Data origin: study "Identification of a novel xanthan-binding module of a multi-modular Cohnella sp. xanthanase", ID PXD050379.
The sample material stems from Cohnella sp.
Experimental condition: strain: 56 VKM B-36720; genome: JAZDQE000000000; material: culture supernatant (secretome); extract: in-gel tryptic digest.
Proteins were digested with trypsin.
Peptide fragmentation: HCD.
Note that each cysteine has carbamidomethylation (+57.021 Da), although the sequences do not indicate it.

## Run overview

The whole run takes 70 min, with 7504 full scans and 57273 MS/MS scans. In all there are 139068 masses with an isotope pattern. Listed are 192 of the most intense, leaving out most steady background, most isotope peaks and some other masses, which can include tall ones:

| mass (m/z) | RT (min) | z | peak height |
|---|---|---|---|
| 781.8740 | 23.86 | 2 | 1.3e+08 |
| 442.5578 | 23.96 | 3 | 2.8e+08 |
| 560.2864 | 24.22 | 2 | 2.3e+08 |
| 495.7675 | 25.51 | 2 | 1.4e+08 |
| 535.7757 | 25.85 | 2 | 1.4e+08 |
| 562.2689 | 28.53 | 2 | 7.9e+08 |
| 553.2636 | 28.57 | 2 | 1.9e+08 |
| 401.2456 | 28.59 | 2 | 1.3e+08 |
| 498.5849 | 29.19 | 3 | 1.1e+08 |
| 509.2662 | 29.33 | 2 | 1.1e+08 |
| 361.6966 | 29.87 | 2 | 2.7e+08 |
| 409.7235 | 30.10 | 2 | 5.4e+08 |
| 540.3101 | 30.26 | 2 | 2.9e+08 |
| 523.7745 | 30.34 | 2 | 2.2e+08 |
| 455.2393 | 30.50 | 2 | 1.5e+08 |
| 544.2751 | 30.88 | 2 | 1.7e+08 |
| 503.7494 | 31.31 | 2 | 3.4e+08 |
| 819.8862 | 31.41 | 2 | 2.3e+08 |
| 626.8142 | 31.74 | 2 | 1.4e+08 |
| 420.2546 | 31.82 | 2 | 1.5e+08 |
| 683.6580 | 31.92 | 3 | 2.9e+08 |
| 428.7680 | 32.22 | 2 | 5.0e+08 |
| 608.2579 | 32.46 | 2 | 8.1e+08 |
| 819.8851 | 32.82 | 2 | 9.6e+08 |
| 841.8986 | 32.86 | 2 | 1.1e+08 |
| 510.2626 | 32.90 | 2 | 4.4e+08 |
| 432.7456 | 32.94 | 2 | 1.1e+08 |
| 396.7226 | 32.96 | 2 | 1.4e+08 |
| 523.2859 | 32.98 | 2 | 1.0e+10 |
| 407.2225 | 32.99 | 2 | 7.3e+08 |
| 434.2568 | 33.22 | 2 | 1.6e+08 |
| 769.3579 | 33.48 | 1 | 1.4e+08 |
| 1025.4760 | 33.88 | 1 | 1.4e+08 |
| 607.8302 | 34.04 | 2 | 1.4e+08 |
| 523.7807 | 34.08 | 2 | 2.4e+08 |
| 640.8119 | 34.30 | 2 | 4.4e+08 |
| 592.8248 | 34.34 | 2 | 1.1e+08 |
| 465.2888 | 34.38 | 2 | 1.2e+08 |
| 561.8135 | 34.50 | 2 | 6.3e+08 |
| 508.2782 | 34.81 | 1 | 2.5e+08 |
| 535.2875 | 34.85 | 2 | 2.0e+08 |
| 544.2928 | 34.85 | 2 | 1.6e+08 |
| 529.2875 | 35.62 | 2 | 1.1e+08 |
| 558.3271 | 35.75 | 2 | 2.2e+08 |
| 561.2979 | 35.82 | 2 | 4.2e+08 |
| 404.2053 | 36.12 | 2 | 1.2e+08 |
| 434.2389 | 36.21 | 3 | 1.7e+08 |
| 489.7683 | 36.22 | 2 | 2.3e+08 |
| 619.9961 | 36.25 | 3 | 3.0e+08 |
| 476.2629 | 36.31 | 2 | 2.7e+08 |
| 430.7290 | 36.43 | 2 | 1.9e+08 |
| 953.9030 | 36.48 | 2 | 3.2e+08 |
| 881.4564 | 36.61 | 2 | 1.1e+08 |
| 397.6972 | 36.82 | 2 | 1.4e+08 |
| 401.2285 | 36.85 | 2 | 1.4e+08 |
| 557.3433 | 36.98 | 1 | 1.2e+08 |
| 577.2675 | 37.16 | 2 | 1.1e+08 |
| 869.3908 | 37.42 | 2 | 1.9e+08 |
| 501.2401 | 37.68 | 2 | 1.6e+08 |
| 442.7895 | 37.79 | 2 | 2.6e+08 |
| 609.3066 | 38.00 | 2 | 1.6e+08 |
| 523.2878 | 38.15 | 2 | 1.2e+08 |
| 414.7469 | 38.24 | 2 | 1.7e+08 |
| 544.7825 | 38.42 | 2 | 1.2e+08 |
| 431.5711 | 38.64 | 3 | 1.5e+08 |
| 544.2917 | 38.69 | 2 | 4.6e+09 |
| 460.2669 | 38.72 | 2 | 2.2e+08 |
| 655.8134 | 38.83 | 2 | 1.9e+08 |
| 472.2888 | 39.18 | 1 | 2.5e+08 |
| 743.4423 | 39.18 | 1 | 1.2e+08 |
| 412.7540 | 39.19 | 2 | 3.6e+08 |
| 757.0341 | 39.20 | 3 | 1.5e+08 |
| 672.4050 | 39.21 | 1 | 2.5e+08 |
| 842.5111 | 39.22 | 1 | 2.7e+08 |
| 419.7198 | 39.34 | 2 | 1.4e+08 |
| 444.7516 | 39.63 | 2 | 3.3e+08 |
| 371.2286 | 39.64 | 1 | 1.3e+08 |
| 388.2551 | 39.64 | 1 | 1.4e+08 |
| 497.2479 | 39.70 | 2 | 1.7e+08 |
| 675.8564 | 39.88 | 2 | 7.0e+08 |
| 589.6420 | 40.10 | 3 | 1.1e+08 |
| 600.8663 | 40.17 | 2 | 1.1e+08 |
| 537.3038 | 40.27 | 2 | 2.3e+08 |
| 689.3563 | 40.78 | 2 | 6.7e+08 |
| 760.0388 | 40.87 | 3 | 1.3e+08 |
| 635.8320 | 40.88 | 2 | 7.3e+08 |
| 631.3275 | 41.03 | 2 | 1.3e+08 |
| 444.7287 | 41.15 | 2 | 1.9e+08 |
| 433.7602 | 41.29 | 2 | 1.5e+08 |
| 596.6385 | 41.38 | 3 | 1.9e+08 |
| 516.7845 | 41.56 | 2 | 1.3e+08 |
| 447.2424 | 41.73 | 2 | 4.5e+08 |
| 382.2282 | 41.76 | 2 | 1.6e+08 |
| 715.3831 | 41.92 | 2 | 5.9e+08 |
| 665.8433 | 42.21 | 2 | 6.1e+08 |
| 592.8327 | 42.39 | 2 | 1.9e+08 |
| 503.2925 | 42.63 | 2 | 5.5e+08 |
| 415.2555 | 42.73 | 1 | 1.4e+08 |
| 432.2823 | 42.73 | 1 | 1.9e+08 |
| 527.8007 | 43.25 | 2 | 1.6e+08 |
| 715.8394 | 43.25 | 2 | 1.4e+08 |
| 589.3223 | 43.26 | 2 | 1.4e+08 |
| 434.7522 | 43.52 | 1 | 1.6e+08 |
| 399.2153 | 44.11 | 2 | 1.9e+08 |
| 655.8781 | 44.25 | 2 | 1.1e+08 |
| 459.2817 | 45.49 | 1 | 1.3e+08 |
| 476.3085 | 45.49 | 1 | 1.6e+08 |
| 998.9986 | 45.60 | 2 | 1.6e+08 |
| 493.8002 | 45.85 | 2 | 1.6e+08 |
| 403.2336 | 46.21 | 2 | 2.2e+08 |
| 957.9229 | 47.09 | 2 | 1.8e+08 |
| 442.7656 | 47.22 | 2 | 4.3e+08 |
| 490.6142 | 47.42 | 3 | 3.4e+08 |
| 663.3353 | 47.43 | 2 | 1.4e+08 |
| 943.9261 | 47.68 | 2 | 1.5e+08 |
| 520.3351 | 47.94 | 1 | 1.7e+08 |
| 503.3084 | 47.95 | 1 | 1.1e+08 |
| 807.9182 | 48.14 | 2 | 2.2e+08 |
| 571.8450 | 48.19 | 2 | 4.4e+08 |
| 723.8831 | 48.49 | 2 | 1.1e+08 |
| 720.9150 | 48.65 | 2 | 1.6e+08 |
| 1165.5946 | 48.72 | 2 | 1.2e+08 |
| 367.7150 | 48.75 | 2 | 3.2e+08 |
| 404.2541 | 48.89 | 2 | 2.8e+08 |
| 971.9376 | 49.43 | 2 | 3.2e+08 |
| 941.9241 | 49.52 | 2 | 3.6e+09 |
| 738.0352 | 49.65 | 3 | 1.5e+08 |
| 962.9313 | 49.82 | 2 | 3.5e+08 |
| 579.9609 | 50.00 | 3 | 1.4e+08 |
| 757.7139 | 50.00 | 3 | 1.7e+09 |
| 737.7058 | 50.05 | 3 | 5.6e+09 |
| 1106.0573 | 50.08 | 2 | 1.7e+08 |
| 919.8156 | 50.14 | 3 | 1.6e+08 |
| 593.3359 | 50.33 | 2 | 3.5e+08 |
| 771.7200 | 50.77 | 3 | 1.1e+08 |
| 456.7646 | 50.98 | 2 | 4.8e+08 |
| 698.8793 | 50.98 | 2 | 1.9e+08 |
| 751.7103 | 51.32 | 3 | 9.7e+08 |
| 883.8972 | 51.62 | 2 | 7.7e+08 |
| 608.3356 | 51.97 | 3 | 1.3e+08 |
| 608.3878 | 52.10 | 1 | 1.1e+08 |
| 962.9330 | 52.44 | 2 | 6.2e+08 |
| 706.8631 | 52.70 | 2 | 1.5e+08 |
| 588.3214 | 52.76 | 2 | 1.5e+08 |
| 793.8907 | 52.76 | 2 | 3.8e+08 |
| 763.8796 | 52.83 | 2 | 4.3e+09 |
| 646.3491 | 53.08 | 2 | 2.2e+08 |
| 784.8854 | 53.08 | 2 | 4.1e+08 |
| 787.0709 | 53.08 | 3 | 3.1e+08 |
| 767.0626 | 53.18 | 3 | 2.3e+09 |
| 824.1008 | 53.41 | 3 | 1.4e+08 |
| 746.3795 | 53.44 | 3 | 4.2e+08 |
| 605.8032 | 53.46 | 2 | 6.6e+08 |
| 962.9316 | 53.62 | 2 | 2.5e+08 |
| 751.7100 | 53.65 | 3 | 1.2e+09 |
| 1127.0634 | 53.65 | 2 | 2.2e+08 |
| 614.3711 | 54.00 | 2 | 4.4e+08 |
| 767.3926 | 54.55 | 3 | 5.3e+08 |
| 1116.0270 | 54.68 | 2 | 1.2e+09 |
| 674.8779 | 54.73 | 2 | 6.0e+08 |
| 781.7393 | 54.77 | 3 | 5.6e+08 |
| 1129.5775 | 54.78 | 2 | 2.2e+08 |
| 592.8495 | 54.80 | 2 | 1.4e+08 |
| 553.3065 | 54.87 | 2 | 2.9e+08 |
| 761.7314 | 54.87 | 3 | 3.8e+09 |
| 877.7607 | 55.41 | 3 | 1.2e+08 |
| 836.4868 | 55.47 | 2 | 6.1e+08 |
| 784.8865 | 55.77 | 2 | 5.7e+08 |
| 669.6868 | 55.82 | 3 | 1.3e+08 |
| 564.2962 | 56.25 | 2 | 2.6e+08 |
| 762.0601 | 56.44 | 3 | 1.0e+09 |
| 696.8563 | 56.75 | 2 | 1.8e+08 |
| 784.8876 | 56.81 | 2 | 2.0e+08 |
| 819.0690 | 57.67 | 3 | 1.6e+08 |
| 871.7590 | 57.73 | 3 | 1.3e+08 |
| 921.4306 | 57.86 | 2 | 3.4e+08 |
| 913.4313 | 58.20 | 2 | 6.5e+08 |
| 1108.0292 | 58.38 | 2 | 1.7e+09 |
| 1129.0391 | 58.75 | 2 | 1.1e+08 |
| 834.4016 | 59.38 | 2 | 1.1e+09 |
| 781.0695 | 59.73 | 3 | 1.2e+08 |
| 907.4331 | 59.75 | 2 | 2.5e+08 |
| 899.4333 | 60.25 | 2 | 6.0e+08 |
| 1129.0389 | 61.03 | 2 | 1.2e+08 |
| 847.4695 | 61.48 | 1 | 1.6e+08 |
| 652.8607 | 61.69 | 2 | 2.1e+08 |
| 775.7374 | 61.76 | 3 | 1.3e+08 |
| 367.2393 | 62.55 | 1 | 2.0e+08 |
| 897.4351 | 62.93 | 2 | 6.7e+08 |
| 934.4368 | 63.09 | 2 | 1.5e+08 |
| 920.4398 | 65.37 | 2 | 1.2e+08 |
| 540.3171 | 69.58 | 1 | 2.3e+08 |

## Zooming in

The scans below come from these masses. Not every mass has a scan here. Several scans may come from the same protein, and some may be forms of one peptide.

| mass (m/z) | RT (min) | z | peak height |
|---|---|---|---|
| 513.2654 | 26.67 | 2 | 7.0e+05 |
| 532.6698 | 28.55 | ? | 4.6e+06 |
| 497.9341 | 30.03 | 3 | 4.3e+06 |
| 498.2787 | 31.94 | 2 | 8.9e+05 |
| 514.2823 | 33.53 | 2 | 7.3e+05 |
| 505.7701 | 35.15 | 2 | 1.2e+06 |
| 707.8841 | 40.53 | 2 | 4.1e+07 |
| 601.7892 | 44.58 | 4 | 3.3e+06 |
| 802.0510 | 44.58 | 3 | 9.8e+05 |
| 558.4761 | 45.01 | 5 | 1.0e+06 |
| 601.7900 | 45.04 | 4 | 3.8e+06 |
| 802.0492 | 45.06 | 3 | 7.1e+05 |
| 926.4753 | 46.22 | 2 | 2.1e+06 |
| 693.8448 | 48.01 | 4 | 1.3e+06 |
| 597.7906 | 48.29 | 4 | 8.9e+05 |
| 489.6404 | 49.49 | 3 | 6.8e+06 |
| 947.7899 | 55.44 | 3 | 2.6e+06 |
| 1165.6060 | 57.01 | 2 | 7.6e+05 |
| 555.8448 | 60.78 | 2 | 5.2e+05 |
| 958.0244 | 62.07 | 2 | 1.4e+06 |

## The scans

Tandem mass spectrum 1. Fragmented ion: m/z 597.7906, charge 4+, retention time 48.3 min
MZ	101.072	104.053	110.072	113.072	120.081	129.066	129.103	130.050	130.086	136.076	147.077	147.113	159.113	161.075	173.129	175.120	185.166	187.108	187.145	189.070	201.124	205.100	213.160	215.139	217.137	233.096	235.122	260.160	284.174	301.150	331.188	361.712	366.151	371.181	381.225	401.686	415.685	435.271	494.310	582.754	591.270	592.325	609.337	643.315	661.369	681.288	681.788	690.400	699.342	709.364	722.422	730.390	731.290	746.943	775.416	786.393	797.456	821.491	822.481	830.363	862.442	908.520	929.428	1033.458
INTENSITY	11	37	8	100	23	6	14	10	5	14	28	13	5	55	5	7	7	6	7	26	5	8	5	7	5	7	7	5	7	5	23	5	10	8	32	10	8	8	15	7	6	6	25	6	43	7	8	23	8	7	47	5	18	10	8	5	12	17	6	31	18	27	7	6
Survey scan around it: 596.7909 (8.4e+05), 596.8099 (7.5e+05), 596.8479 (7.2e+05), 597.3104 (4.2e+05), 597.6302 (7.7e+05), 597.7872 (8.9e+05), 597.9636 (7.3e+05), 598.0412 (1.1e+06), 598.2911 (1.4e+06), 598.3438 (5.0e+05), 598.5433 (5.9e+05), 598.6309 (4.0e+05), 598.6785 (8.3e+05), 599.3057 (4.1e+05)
Fragment annotation: 147.113 is y1; 284.174 is y2; 381.225 is y3; 494.310 is y4; 609.337 is y5; 722.422 is y6; 361.712 is y6++; 821.491 is y7; 908.520 is y8; 189.070 is b2; 129.103 is y1-H2O; 130.086 is y1-NH3; 161.075 is a2; 101.072 is imm. Q; 104.053 is imm. M; 110.072 is imm. H; 136.076 is imm. Y
Hits:
  GMMTTIHSYTNDQSVLDLPHK (0.90)

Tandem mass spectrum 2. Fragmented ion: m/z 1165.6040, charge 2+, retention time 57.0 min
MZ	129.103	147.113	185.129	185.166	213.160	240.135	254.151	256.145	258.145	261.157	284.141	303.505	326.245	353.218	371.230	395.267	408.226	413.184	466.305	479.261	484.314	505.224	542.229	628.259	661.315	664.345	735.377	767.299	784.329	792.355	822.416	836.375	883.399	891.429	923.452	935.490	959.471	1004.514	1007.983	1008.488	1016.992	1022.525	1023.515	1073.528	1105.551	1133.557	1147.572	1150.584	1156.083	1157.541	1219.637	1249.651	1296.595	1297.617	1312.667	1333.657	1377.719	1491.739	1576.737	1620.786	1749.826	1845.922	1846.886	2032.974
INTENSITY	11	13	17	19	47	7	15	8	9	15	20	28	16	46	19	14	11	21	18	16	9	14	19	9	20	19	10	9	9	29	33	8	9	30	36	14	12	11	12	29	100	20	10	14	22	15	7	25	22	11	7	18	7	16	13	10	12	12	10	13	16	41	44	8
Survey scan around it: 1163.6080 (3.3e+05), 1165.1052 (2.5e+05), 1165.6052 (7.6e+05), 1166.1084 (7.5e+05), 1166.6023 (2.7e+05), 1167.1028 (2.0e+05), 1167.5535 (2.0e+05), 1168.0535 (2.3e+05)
Fragment annotation: 147.113 is y1; 505.224 is y4; 661.315 is y6; 792.355 is y7; 891.429 is y8; 1004.514 is y9; 1105.551 is y10; 1333.657 is y12; 1576.737 is y14; 1845.922 is y17; 923.452 is y17++; 213.160 is b2; 326.245 is b3; 484.314 is b5; 129.103 is y1-H2O; 395.267 is b4-H2O; 466.305 is b5-H2O; 185.166 is a2; 1156.083 is p-H2O++; 240.135 is int APA; 628.259 is int PATNED
Hits:
  VIISAPATNEDITIVMGVNEDK selected as M+1 (0.95)

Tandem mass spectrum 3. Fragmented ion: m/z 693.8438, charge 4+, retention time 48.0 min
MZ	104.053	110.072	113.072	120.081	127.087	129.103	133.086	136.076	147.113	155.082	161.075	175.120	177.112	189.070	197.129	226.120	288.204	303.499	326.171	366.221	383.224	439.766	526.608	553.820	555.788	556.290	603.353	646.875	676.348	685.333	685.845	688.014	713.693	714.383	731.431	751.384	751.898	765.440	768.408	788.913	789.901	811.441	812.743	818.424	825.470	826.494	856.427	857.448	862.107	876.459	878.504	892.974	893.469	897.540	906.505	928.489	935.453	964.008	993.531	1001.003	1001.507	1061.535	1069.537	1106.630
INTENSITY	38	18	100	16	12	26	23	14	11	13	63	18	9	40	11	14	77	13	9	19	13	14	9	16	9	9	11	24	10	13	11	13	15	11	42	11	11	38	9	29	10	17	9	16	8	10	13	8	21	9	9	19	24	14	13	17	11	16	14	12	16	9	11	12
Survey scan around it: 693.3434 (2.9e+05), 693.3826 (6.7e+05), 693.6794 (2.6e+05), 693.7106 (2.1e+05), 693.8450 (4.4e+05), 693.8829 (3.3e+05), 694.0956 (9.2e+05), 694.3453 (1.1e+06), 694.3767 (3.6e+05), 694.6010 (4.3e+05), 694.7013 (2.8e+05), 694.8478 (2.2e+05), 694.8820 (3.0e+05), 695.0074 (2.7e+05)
Relative to scan 1, this peptide measures about 384.21 Da heavier. Shared peaks include scan 1's b2. Shifted by that mass, divided by the ion's charge: scan 1's y3 to 765.440 (y6 here), y4 to 878.504 (y7 here), y5 to 993.531 (y8 here), y6 to 1106.630 (y9 here), y6++ to 553.820 (y9++ here).
Fragment annotation: 175.120 is y1; 288.204 is y2; 765.440 is y6; 383.224 is y6++; 878.504 is y7; 439.766 is y7++; 993.531 is y8; 1106.630 is y9; 553.820 is y9++; 603.353 is y10++; 646.875 is y11++; 768.408 is y13++; 1001.003 is y17++; 1069.537 is y18++; 818.424 is y21+++; 862.107 is y22+++; 189.070 is b2; 161.075 is a2; 326.171 is int DLP; 104.053 is imm. M; 110.072 is imm. H; 136.076 is imm. Y; 1001.507 is y17++ M+1
Hits:
  GMMTTIHSYTNDQSVLDLPHKDLR (0.99)

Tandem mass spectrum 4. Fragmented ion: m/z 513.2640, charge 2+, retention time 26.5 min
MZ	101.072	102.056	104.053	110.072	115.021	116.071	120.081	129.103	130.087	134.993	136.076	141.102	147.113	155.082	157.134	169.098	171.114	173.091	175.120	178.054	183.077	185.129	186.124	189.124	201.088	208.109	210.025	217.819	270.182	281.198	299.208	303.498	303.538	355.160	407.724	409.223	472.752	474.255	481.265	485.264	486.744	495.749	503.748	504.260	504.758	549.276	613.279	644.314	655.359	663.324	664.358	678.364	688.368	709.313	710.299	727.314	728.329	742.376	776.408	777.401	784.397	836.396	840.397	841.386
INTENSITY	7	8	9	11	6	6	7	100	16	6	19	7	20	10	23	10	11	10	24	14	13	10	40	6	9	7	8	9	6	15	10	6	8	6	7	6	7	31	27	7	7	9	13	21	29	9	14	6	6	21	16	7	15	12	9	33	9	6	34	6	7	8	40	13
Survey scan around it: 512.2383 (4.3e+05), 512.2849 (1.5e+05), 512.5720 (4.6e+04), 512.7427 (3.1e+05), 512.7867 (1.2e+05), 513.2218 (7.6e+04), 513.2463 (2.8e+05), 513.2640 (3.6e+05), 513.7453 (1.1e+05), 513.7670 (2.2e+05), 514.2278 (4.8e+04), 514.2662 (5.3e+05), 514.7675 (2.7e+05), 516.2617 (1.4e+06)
Fragment annotation: 175.120 is y1; 409.223 is y3; 613.279 is y5; 727.314 is y6; 840.397 is y7; 186.124 is b2; 299.208 is b3; 549.276 is y5-CH4SO; 663.324 is y6-CH4SO; 709.313 is y6-H2O; 710.299 is y6-NH3; 355.160 is y6-H2O++; 776.408 is y7-CH4SO; 169.098 is b2-NH3; 281.198 is b3-H2O; 481.265 is p-CH4SO++; 504.260 is p-H2O++; 504.758 is p-NH3++; 104.053 is imm. M; 120.081 is imm. F
Hits:
  GKLNGM[Oxidation]SFR (0.98)

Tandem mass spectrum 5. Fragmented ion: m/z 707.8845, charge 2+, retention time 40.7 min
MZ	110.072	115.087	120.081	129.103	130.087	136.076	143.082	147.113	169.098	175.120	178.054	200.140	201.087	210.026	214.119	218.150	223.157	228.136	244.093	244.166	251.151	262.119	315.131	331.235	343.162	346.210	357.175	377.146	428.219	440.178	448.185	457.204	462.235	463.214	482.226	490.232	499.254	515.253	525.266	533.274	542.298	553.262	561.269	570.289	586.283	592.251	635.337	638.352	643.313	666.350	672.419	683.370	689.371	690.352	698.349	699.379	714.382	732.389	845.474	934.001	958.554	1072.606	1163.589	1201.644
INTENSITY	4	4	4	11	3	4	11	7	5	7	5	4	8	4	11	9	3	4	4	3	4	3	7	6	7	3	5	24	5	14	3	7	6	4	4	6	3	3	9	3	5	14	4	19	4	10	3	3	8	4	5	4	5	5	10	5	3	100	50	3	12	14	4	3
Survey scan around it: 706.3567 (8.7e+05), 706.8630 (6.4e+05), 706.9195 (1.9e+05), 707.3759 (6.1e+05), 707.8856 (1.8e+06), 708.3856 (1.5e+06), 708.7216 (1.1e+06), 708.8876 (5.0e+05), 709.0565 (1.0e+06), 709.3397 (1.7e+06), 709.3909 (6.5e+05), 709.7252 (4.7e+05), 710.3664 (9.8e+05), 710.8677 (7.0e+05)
Fragment annotation: 147.113 is y1; 218.150 is y2; 346.210 is y4; 635.337 is y7; 732.389 is y8; 845.474 is y9; 958.554 is y10; 1072.606 is y11; 1201.644 is y12; 143.082 is b2; 214.119 is b3; 343.162 is b4; 457.204 is b5; 570.289 is b6; 683.370 is b7; 129.103 is y1-H2O; 130.087 is y1-NH3; 200.140 is y2-H2O; 714.382 is y8-H2O; 440.178 is b5-NH3; 553.262 is b6-NH3; 666.350 is b7-NH3; 115.087 is a2; 542.298 is a6; 201.087 is int AE; 228.136 is int NI; 244.093 is int EN; 315.131 is int AEN; 357.175 is int ENI
Hits:
  AAAENIIPSTTGAAK (0.99)

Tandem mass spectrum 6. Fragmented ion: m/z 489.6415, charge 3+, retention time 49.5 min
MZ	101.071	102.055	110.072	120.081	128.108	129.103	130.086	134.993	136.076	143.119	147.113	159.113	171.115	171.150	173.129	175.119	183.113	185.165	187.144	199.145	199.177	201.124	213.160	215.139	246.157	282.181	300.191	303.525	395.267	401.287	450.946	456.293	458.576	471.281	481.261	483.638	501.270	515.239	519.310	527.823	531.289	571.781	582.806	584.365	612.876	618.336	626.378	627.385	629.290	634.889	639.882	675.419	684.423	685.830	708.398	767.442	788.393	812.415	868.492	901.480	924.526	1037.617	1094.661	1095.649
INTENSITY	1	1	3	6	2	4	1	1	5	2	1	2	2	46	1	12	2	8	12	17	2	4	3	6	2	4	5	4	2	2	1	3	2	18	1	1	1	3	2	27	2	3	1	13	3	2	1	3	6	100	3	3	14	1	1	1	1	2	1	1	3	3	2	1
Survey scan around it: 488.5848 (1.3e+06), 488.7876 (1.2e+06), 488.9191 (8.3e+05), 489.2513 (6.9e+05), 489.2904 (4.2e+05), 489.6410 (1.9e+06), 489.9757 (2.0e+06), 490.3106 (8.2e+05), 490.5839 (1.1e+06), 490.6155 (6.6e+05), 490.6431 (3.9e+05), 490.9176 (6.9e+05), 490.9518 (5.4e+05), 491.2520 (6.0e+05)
Fragment annotation: 175.119 is y1; 627.385 is y5; 471.281 is y8++; 527.823 is y9++; 584.365 is y10++; 634.889 is y11++; 199.145 is b2; 300.191 is b3; 924.526 is y8-NH3; 1037.617 is y9-NH3; 519.310 is y9-NH3++; 626.378 is y11-NH3++; 675.419 is y12-H2O++; 282.181 is b3-H2O; 395.267 is b4-H2O; 171.150 is a2; 483.638 is p-H2O+++; 143.119 is int LG-CO; 171.115 is int LG; 173.129 is int VT-CO; 183.113 is int VT-H2O; 185.165 is int VI-CO; 187.144 is int TI-CO; 201.124 is int VT; 213.160 is int VI; 215.139 is int TI
Hits:
  VVTILGTRPE[Methyl]VIR (0.50)
  another sequence or form (0.50)

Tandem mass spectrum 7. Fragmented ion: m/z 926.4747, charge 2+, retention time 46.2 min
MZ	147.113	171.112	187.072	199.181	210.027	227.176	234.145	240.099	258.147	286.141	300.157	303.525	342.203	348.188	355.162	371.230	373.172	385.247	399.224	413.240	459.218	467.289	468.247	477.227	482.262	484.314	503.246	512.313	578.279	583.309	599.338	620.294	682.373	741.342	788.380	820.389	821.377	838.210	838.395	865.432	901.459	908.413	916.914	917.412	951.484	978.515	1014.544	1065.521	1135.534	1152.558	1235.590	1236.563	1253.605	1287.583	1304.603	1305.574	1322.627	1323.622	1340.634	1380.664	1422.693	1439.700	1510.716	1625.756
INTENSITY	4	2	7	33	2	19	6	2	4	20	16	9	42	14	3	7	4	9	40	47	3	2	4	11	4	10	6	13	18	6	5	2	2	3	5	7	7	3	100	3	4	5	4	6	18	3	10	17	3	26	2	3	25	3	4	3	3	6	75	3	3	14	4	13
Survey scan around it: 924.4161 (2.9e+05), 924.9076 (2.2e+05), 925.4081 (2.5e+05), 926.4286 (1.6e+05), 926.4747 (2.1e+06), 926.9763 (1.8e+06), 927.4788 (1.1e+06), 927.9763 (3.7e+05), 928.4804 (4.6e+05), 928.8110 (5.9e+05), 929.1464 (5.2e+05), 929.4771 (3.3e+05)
Fragment annotation: none
Hits: unknown

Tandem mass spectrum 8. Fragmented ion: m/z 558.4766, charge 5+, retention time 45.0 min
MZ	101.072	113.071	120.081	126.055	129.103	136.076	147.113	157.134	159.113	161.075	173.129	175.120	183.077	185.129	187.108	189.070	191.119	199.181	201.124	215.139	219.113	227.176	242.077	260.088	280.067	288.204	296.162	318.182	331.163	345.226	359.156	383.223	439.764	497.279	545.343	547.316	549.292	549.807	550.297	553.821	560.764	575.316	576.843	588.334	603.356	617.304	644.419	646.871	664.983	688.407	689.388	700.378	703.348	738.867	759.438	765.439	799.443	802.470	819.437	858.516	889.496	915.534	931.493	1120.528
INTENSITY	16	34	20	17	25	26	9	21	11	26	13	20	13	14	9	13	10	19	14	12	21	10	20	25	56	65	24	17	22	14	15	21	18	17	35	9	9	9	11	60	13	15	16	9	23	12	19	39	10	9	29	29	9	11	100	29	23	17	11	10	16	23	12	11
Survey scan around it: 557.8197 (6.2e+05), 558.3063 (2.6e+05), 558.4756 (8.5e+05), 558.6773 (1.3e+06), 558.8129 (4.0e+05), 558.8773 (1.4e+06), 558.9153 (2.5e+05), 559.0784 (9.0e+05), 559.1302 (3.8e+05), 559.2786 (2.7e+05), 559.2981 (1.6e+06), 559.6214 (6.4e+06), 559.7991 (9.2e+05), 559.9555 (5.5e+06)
Relative to scan 3, this peptide measures about 16.00 Da heavier. The peaks in common include that scan's y1, y2, y6, y6++, y7++, y9++, y10++ and y11++.
Fragment annotation: 175.120 is y1; 288.204 is y2; 765.439 is y6; 383.223 is y6++; 439.764 is y7++; 497.279 is y8++; 553.821 is y9++; 603.356 is y10++; 646.871 is y11++; 189.070 is b2; 161.075 is a2; 101.072 is imm. Q; 136.076 is imm. Y
Hits:
  GMM[Oxidation]TTIHSYTNDQSVLDLPHKDLR (0.85)
  GM[Oxidation]MTTIHSYTNDQSVLDLPHKDLR (0.05)

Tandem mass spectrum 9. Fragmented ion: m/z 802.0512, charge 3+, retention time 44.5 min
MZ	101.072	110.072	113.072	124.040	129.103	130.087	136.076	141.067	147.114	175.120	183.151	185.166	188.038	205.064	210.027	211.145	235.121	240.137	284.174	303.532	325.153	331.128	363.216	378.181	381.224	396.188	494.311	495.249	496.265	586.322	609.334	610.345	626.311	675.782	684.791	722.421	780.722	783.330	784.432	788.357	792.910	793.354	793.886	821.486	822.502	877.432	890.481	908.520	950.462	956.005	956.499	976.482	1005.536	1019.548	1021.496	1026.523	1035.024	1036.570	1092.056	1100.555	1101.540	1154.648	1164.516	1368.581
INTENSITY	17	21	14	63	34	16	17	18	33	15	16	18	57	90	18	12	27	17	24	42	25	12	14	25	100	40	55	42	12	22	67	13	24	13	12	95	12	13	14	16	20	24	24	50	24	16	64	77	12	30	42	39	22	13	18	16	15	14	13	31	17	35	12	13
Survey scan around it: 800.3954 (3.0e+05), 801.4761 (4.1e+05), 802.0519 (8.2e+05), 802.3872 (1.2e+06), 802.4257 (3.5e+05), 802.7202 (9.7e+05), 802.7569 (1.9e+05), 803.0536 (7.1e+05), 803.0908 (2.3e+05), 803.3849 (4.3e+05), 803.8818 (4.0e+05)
Against scan 1, this peptide measures about 16.00 Da heavier. The peaks in common include that scan's y1, y2, y3, y4, y5, y6, y7 and y8. Shifted by that mass: scan 1's b2 to 205.064.
Fragment annotation: 147.114 is y1; 284.174 is y2; 381.224 is y3; 494.311 is y4; 609.334 is y5; 722.421 is y6; 821.486 is y7; 908.520 is y8; 1036.570 is y9; 877.432 is y15++; 1035.024 is y18++; 1100.555 is y19++; 205.064 is b2; 788.357 is b7; 1368.581 is b12; 684.791 is b12++; 129.103 is y1-H2O; 130.087 is y1-NH3; 363.216 is y3-H2O; 1019.548 is y9-NH3; 1026.523 is y18-NH3++; 141.067 is b2-CH4SO; 675.782 is b12-H2O++; 783.330 is b14-H2O++; 780.722 is p-CH4SO+++; 183.151 is int LP-CO; 211.145 is int LP; 235.121 is int PH; 331.128 is int TND; 101.072 is imm. Q; 110.072 is imm. H; 136.076 is imm. Y
Hits:
  GM[Oxidation]MTTIHSYTNDQSVLDLPHK (0.99)

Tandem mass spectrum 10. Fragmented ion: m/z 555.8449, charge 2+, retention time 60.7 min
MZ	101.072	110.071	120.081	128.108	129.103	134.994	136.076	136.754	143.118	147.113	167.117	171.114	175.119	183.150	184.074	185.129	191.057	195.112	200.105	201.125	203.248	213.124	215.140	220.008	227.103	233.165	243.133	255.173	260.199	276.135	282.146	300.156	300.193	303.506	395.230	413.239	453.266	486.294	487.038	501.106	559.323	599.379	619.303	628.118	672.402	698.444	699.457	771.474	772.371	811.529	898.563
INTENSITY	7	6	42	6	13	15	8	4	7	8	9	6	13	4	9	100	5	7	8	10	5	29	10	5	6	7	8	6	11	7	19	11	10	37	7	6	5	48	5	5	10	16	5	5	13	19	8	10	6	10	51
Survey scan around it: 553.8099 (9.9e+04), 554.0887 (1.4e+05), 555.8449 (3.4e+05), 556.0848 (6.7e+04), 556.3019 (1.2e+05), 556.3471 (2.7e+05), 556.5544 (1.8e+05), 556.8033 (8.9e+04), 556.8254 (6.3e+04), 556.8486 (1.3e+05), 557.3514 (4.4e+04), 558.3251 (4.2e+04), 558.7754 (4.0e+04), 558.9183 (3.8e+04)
Fragment annotation: 147.113 is y1; 260.199 is y2; 486.294 is y4; 599.379 is y5; 300.193 is y5++; 698.444 is y6; 811.529 is y7; 898.563 is y8; 213.124 is b2; 300.156 is b3; 413.239 is b4; 129.103 is y1-H2O; 195.112 is b2-H2O; 282.146 is b3-H2O; 395.230 is b4-H2O; 185.129 is a2; 201.125 is int SL; 215.140 is int EL-CO; 227.103 is int PE; 243.133 is int EL
Hits:
  [Acetyl]-AVSLVLPELK (0.80)
  another sequence or form (0.20)

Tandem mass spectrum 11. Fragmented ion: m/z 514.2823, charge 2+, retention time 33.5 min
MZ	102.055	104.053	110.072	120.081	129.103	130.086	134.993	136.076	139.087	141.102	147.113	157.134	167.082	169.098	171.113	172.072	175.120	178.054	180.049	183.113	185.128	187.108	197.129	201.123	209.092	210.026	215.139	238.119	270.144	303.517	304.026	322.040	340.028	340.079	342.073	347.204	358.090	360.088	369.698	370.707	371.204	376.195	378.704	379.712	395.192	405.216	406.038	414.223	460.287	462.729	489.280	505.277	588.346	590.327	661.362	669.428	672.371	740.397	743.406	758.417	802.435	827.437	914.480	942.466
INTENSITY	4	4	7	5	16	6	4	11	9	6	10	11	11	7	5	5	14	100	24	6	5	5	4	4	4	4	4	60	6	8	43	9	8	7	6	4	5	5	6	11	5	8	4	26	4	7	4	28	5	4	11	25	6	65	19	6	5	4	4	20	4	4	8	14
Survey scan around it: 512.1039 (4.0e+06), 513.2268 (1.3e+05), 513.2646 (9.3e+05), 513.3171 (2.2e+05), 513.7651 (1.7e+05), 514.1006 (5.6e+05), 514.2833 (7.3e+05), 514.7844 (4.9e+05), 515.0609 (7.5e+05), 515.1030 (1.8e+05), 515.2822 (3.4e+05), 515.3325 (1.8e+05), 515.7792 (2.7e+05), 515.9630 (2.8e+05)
Fragment annotation: 175.120 is y1; 347.204 is y3; 460.287 is y4; 588.346 is y5; 802.435 is y7; 209.092 is b2-NH3; 505.277 is p-H2O++
Hits:
  QPDVQITAR (0.75)
  another sequence or form (0.25)

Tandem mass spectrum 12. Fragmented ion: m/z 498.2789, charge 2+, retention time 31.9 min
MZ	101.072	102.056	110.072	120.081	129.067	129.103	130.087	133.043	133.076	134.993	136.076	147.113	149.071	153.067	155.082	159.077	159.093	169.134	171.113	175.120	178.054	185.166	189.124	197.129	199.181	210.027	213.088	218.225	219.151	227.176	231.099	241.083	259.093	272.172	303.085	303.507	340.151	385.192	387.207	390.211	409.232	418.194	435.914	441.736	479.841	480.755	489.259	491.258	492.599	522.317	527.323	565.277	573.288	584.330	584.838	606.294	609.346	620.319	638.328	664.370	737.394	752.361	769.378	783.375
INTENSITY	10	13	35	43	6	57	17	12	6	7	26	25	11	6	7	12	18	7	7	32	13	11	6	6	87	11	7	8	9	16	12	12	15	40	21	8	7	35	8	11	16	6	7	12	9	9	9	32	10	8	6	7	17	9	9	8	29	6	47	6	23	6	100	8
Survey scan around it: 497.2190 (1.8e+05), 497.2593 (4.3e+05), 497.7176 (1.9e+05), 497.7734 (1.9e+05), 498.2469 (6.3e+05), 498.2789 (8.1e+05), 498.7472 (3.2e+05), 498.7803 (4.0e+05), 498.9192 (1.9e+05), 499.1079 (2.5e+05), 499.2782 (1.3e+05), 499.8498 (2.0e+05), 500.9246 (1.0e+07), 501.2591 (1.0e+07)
Fragment annotation: 175.120 is y1; 272.172 is y2; 409.232 is y3; 522.317 is y4; 609.346 is y5; 769.378 is y6; 385.192 is y6++; 441.736 is y7++; 227.176 is b2; 387.207 is b3; 199.181 is a2; 110.072 is imm. H; 133.043 is imm. C(cam)
Hits:
  LICSLHPR (0.99)

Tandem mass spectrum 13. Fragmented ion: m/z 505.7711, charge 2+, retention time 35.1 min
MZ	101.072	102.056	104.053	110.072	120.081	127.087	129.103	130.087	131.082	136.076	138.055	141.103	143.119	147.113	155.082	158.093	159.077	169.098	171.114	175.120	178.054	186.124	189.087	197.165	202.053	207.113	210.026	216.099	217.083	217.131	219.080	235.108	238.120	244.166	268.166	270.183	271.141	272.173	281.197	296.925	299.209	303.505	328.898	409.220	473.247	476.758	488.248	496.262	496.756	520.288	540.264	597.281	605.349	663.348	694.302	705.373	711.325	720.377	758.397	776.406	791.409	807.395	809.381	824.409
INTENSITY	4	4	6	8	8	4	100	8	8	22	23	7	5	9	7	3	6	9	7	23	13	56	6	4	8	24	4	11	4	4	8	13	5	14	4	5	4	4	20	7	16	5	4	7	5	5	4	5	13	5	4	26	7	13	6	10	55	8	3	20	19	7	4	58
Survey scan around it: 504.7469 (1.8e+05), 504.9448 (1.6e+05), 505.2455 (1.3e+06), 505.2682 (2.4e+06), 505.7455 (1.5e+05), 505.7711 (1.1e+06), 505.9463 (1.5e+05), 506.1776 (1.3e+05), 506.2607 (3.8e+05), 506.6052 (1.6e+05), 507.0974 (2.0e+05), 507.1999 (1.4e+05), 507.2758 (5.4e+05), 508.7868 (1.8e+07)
Fragment annotation: 175.120 is y1; 409.220 is y3; 540.264 is y4; 597.281 is y5; 711.325 is y6; 824.409 is y7; 476.758 is y8++; 186.124 is b2; 299.209 is b3; 158.093 is y1-NH3; 694.302 is y6-NH3; 169.098 is b2-NH3; 281.197 is b3-H2O; 496.262 is p-H2O++; 496.756 is p-NH3++; 207.113 is int SF-CO; 219.080 is int MS; 235.108 is int SF; 104.053 is imm. M; 120.081 is imm. F
Hits:
  GKLNGMSFR selected as M+1 (0.99)

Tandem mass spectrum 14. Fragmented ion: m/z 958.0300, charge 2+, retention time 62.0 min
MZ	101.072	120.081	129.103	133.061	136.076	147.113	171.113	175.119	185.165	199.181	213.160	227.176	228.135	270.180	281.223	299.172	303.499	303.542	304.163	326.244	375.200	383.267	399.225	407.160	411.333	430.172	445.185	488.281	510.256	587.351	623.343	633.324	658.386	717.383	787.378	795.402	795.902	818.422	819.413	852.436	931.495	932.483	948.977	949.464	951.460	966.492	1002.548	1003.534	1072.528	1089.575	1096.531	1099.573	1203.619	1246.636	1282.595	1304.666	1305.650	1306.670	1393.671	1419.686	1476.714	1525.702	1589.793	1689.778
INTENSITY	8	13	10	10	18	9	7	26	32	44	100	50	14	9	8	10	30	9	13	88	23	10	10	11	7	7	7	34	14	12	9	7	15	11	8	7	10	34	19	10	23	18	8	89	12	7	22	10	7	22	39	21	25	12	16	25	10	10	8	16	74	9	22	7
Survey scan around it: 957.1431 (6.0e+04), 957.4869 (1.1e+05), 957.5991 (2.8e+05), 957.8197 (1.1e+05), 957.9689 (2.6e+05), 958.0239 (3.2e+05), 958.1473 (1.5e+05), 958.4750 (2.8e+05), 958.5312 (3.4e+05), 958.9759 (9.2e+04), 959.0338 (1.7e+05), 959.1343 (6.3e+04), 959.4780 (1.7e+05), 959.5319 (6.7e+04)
Fragment annotation: 175.119 is y1; 304.163 is y2; 375.200 is y3; 488.281 is y4; 587.351 is y5; 658.386 is y6; 818.422 is y7; 931.495 is y8; 1002.548 is y9; 1089.575 is y10; 1203.619 is y11; 1304.666 is y12; 1419.686 is y13; 1476.714 is y14; 1589.793 is y15; 795.402 is y15++; 213.160 is b2; 326.244 is b3; 185.165 is a2; 171.113 is int LG; 199.181 is int LL-CO; 227.176 is int LL; 399.225 is int LLGD; 795.902 is y15++ M+1
Hits:
  VLLLGDTNSALCAVLAER (0.90)

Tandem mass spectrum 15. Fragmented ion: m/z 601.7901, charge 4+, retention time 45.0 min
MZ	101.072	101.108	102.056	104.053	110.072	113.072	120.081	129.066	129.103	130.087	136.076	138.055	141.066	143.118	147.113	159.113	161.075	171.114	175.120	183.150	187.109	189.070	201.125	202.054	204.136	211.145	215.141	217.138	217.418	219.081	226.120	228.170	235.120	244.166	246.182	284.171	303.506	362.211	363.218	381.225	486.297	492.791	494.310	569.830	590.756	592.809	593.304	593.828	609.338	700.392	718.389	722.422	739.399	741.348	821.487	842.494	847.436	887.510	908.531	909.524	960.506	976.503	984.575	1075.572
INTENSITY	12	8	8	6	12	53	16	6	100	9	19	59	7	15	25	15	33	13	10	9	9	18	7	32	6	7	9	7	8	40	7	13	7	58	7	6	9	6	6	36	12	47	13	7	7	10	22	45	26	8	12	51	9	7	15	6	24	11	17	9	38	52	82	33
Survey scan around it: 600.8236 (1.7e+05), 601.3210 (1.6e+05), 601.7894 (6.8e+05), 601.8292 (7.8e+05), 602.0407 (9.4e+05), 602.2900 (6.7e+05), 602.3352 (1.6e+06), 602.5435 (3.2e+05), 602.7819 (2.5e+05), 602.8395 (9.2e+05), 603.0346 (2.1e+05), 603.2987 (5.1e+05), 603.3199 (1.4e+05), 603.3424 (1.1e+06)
The same neutral mass as scan 9, at another charge and at about the same time. A modification may sit on another residue here, which would move the fragments between the two sites. The peaks in common include that scan's y1, y2, y3, y4, y5, y6 and y7.
Fragment annotation: 147.113 is y1; 284.171 is y2; 381.225 is y3; 494.310 is y4; 609.338 is y5; 722.422 is y6; 821.487 is y7; 189.070 is b2; 129.103 is y1-H2O; 130.087 is y1-NH3; 363.218 is y3-H2O; 161.075 is a2; 101.072 is imm. Q; 101.108 is imm. K; 104.053 is imm. M; 110.072 is imm. H; 136.076 is imm. Y
Hits:
  GMM[Oxidation]TTIHSYTNDQSVLDLPHK (0.85)
  another sequence or form (0.15)

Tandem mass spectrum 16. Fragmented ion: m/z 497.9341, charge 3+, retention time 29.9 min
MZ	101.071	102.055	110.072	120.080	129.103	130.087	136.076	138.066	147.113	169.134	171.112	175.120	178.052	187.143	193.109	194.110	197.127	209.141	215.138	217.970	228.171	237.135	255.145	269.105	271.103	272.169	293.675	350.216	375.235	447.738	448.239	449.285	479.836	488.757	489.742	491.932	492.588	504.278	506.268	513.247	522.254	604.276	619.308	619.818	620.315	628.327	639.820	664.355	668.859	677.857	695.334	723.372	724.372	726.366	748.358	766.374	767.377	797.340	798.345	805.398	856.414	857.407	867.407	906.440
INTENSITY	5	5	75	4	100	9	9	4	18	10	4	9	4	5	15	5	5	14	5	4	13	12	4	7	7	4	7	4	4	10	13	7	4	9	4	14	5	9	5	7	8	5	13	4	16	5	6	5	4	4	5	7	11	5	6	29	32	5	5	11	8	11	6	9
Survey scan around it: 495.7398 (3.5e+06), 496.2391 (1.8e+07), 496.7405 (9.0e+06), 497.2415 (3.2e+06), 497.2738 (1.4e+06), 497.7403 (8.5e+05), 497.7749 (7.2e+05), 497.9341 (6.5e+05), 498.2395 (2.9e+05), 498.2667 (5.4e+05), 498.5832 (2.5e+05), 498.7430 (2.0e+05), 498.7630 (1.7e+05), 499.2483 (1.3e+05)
Fragment annotation: 175.120 is y1; 272.169 is y2; 506.268 is y4; 620.315 is y5; 805.398 is y7; 906.440 is y8; 522.254 is y9++; 628.327 is y11++; 677.857 is y12++; 237.135 is b2; 350.216 is b3; 449.285 is b4; 293.675 is b5++; 255.145 is y2-NH3; 513.247 is y9-H2O++; 619.818 is y11-NH3++; 668.859 is y12-H2O++; 209.141 is a2; 491.932 is p-H2O+++; 101.071 is imm. Q; 110.072 is imm. H; 120.080 is imm. F
Hits:
  HVIVHTGQNFSPR (0.99)

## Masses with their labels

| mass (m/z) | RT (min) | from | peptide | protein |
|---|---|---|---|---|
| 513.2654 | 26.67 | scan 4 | GKLNGM[Oxidation]SFR | gap |
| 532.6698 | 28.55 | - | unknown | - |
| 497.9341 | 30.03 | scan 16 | HVIVHTGQNFSPR | wecB |
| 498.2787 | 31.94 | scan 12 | LICSLHPR | wecB |
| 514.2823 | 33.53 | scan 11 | QPDVQITAR (uncertain) | wecB, if the peptide is right |
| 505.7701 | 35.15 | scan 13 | GKLNGMSFR selected as M+1 | gap |
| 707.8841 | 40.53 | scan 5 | AAAENIIPSTTGAAK | gap |
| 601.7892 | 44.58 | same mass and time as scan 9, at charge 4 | GM[Oxidation]MTTIHSYTNDQSVLDLPHK | gap |
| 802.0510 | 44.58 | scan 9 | GM[Oxidation]MTTIHSYTNDQSVLDLPHK | gap |
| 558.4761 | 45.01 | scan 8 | GMM[Oxidation]TTIHSYTNDQSVLDLPHKDLR (site uncertain) | gap |
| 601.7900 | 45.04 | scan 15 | GMM[Oxidation]TTIHSYTNDQSVLDLPHK | gap |
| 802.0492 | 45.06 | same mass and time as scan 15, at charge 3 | GMM[Oxidation]TTIHSYTNDQSVLDLPHK | gap |
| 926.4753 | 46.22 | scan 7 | unknown | - |
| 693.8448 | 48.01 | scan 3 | GMMTTIHSYTNDQSVLDLPHKDLR | gap |
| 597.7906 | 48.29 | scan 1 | GMMTTIHSYTNDQSVLDLPHK | gap |
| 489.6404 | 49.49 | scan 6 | VVTILGTRPE[Methyl]VIR (only a guess) | wecB, if the peptide is right |
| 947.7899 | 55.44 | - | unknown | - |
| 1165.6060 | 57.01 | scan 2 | VIISAPATNEDITIVMGVNEDK selected as M+1 | gap |
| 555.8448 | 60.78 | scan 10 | [Acetyl]-AVSLVLPELK (uncertain) | gap, if the peptide is right |
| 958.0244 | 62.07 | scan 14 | VLLLGDTNSALCAVLAER | wecB |

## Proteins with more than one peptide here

- Scans 1, 2, 3, 4, 5, 8, 9, 13 and 15: 5 peptides of Glyceraldehyde-3-phosphate dehydrogenase (gap, A0ABT6TRD7, Cohnella hashimotonis). These scans cover residues 117-138, 173-196, 200-214 and 225-233 of its 335 residues. Scan 10 may belong here too.
- Scans 12, 14 and 16: 3 peptides of UDP-N-acetylglucosamine 2-epimerase (Non-hydrolyzing) (wecB, A0ABT6TC46, Cohnella hashimotonis). These scans cover residues 30-42, 90-107 and 232-239 of its 363 residues. Scans 6 and 11 may belong here too.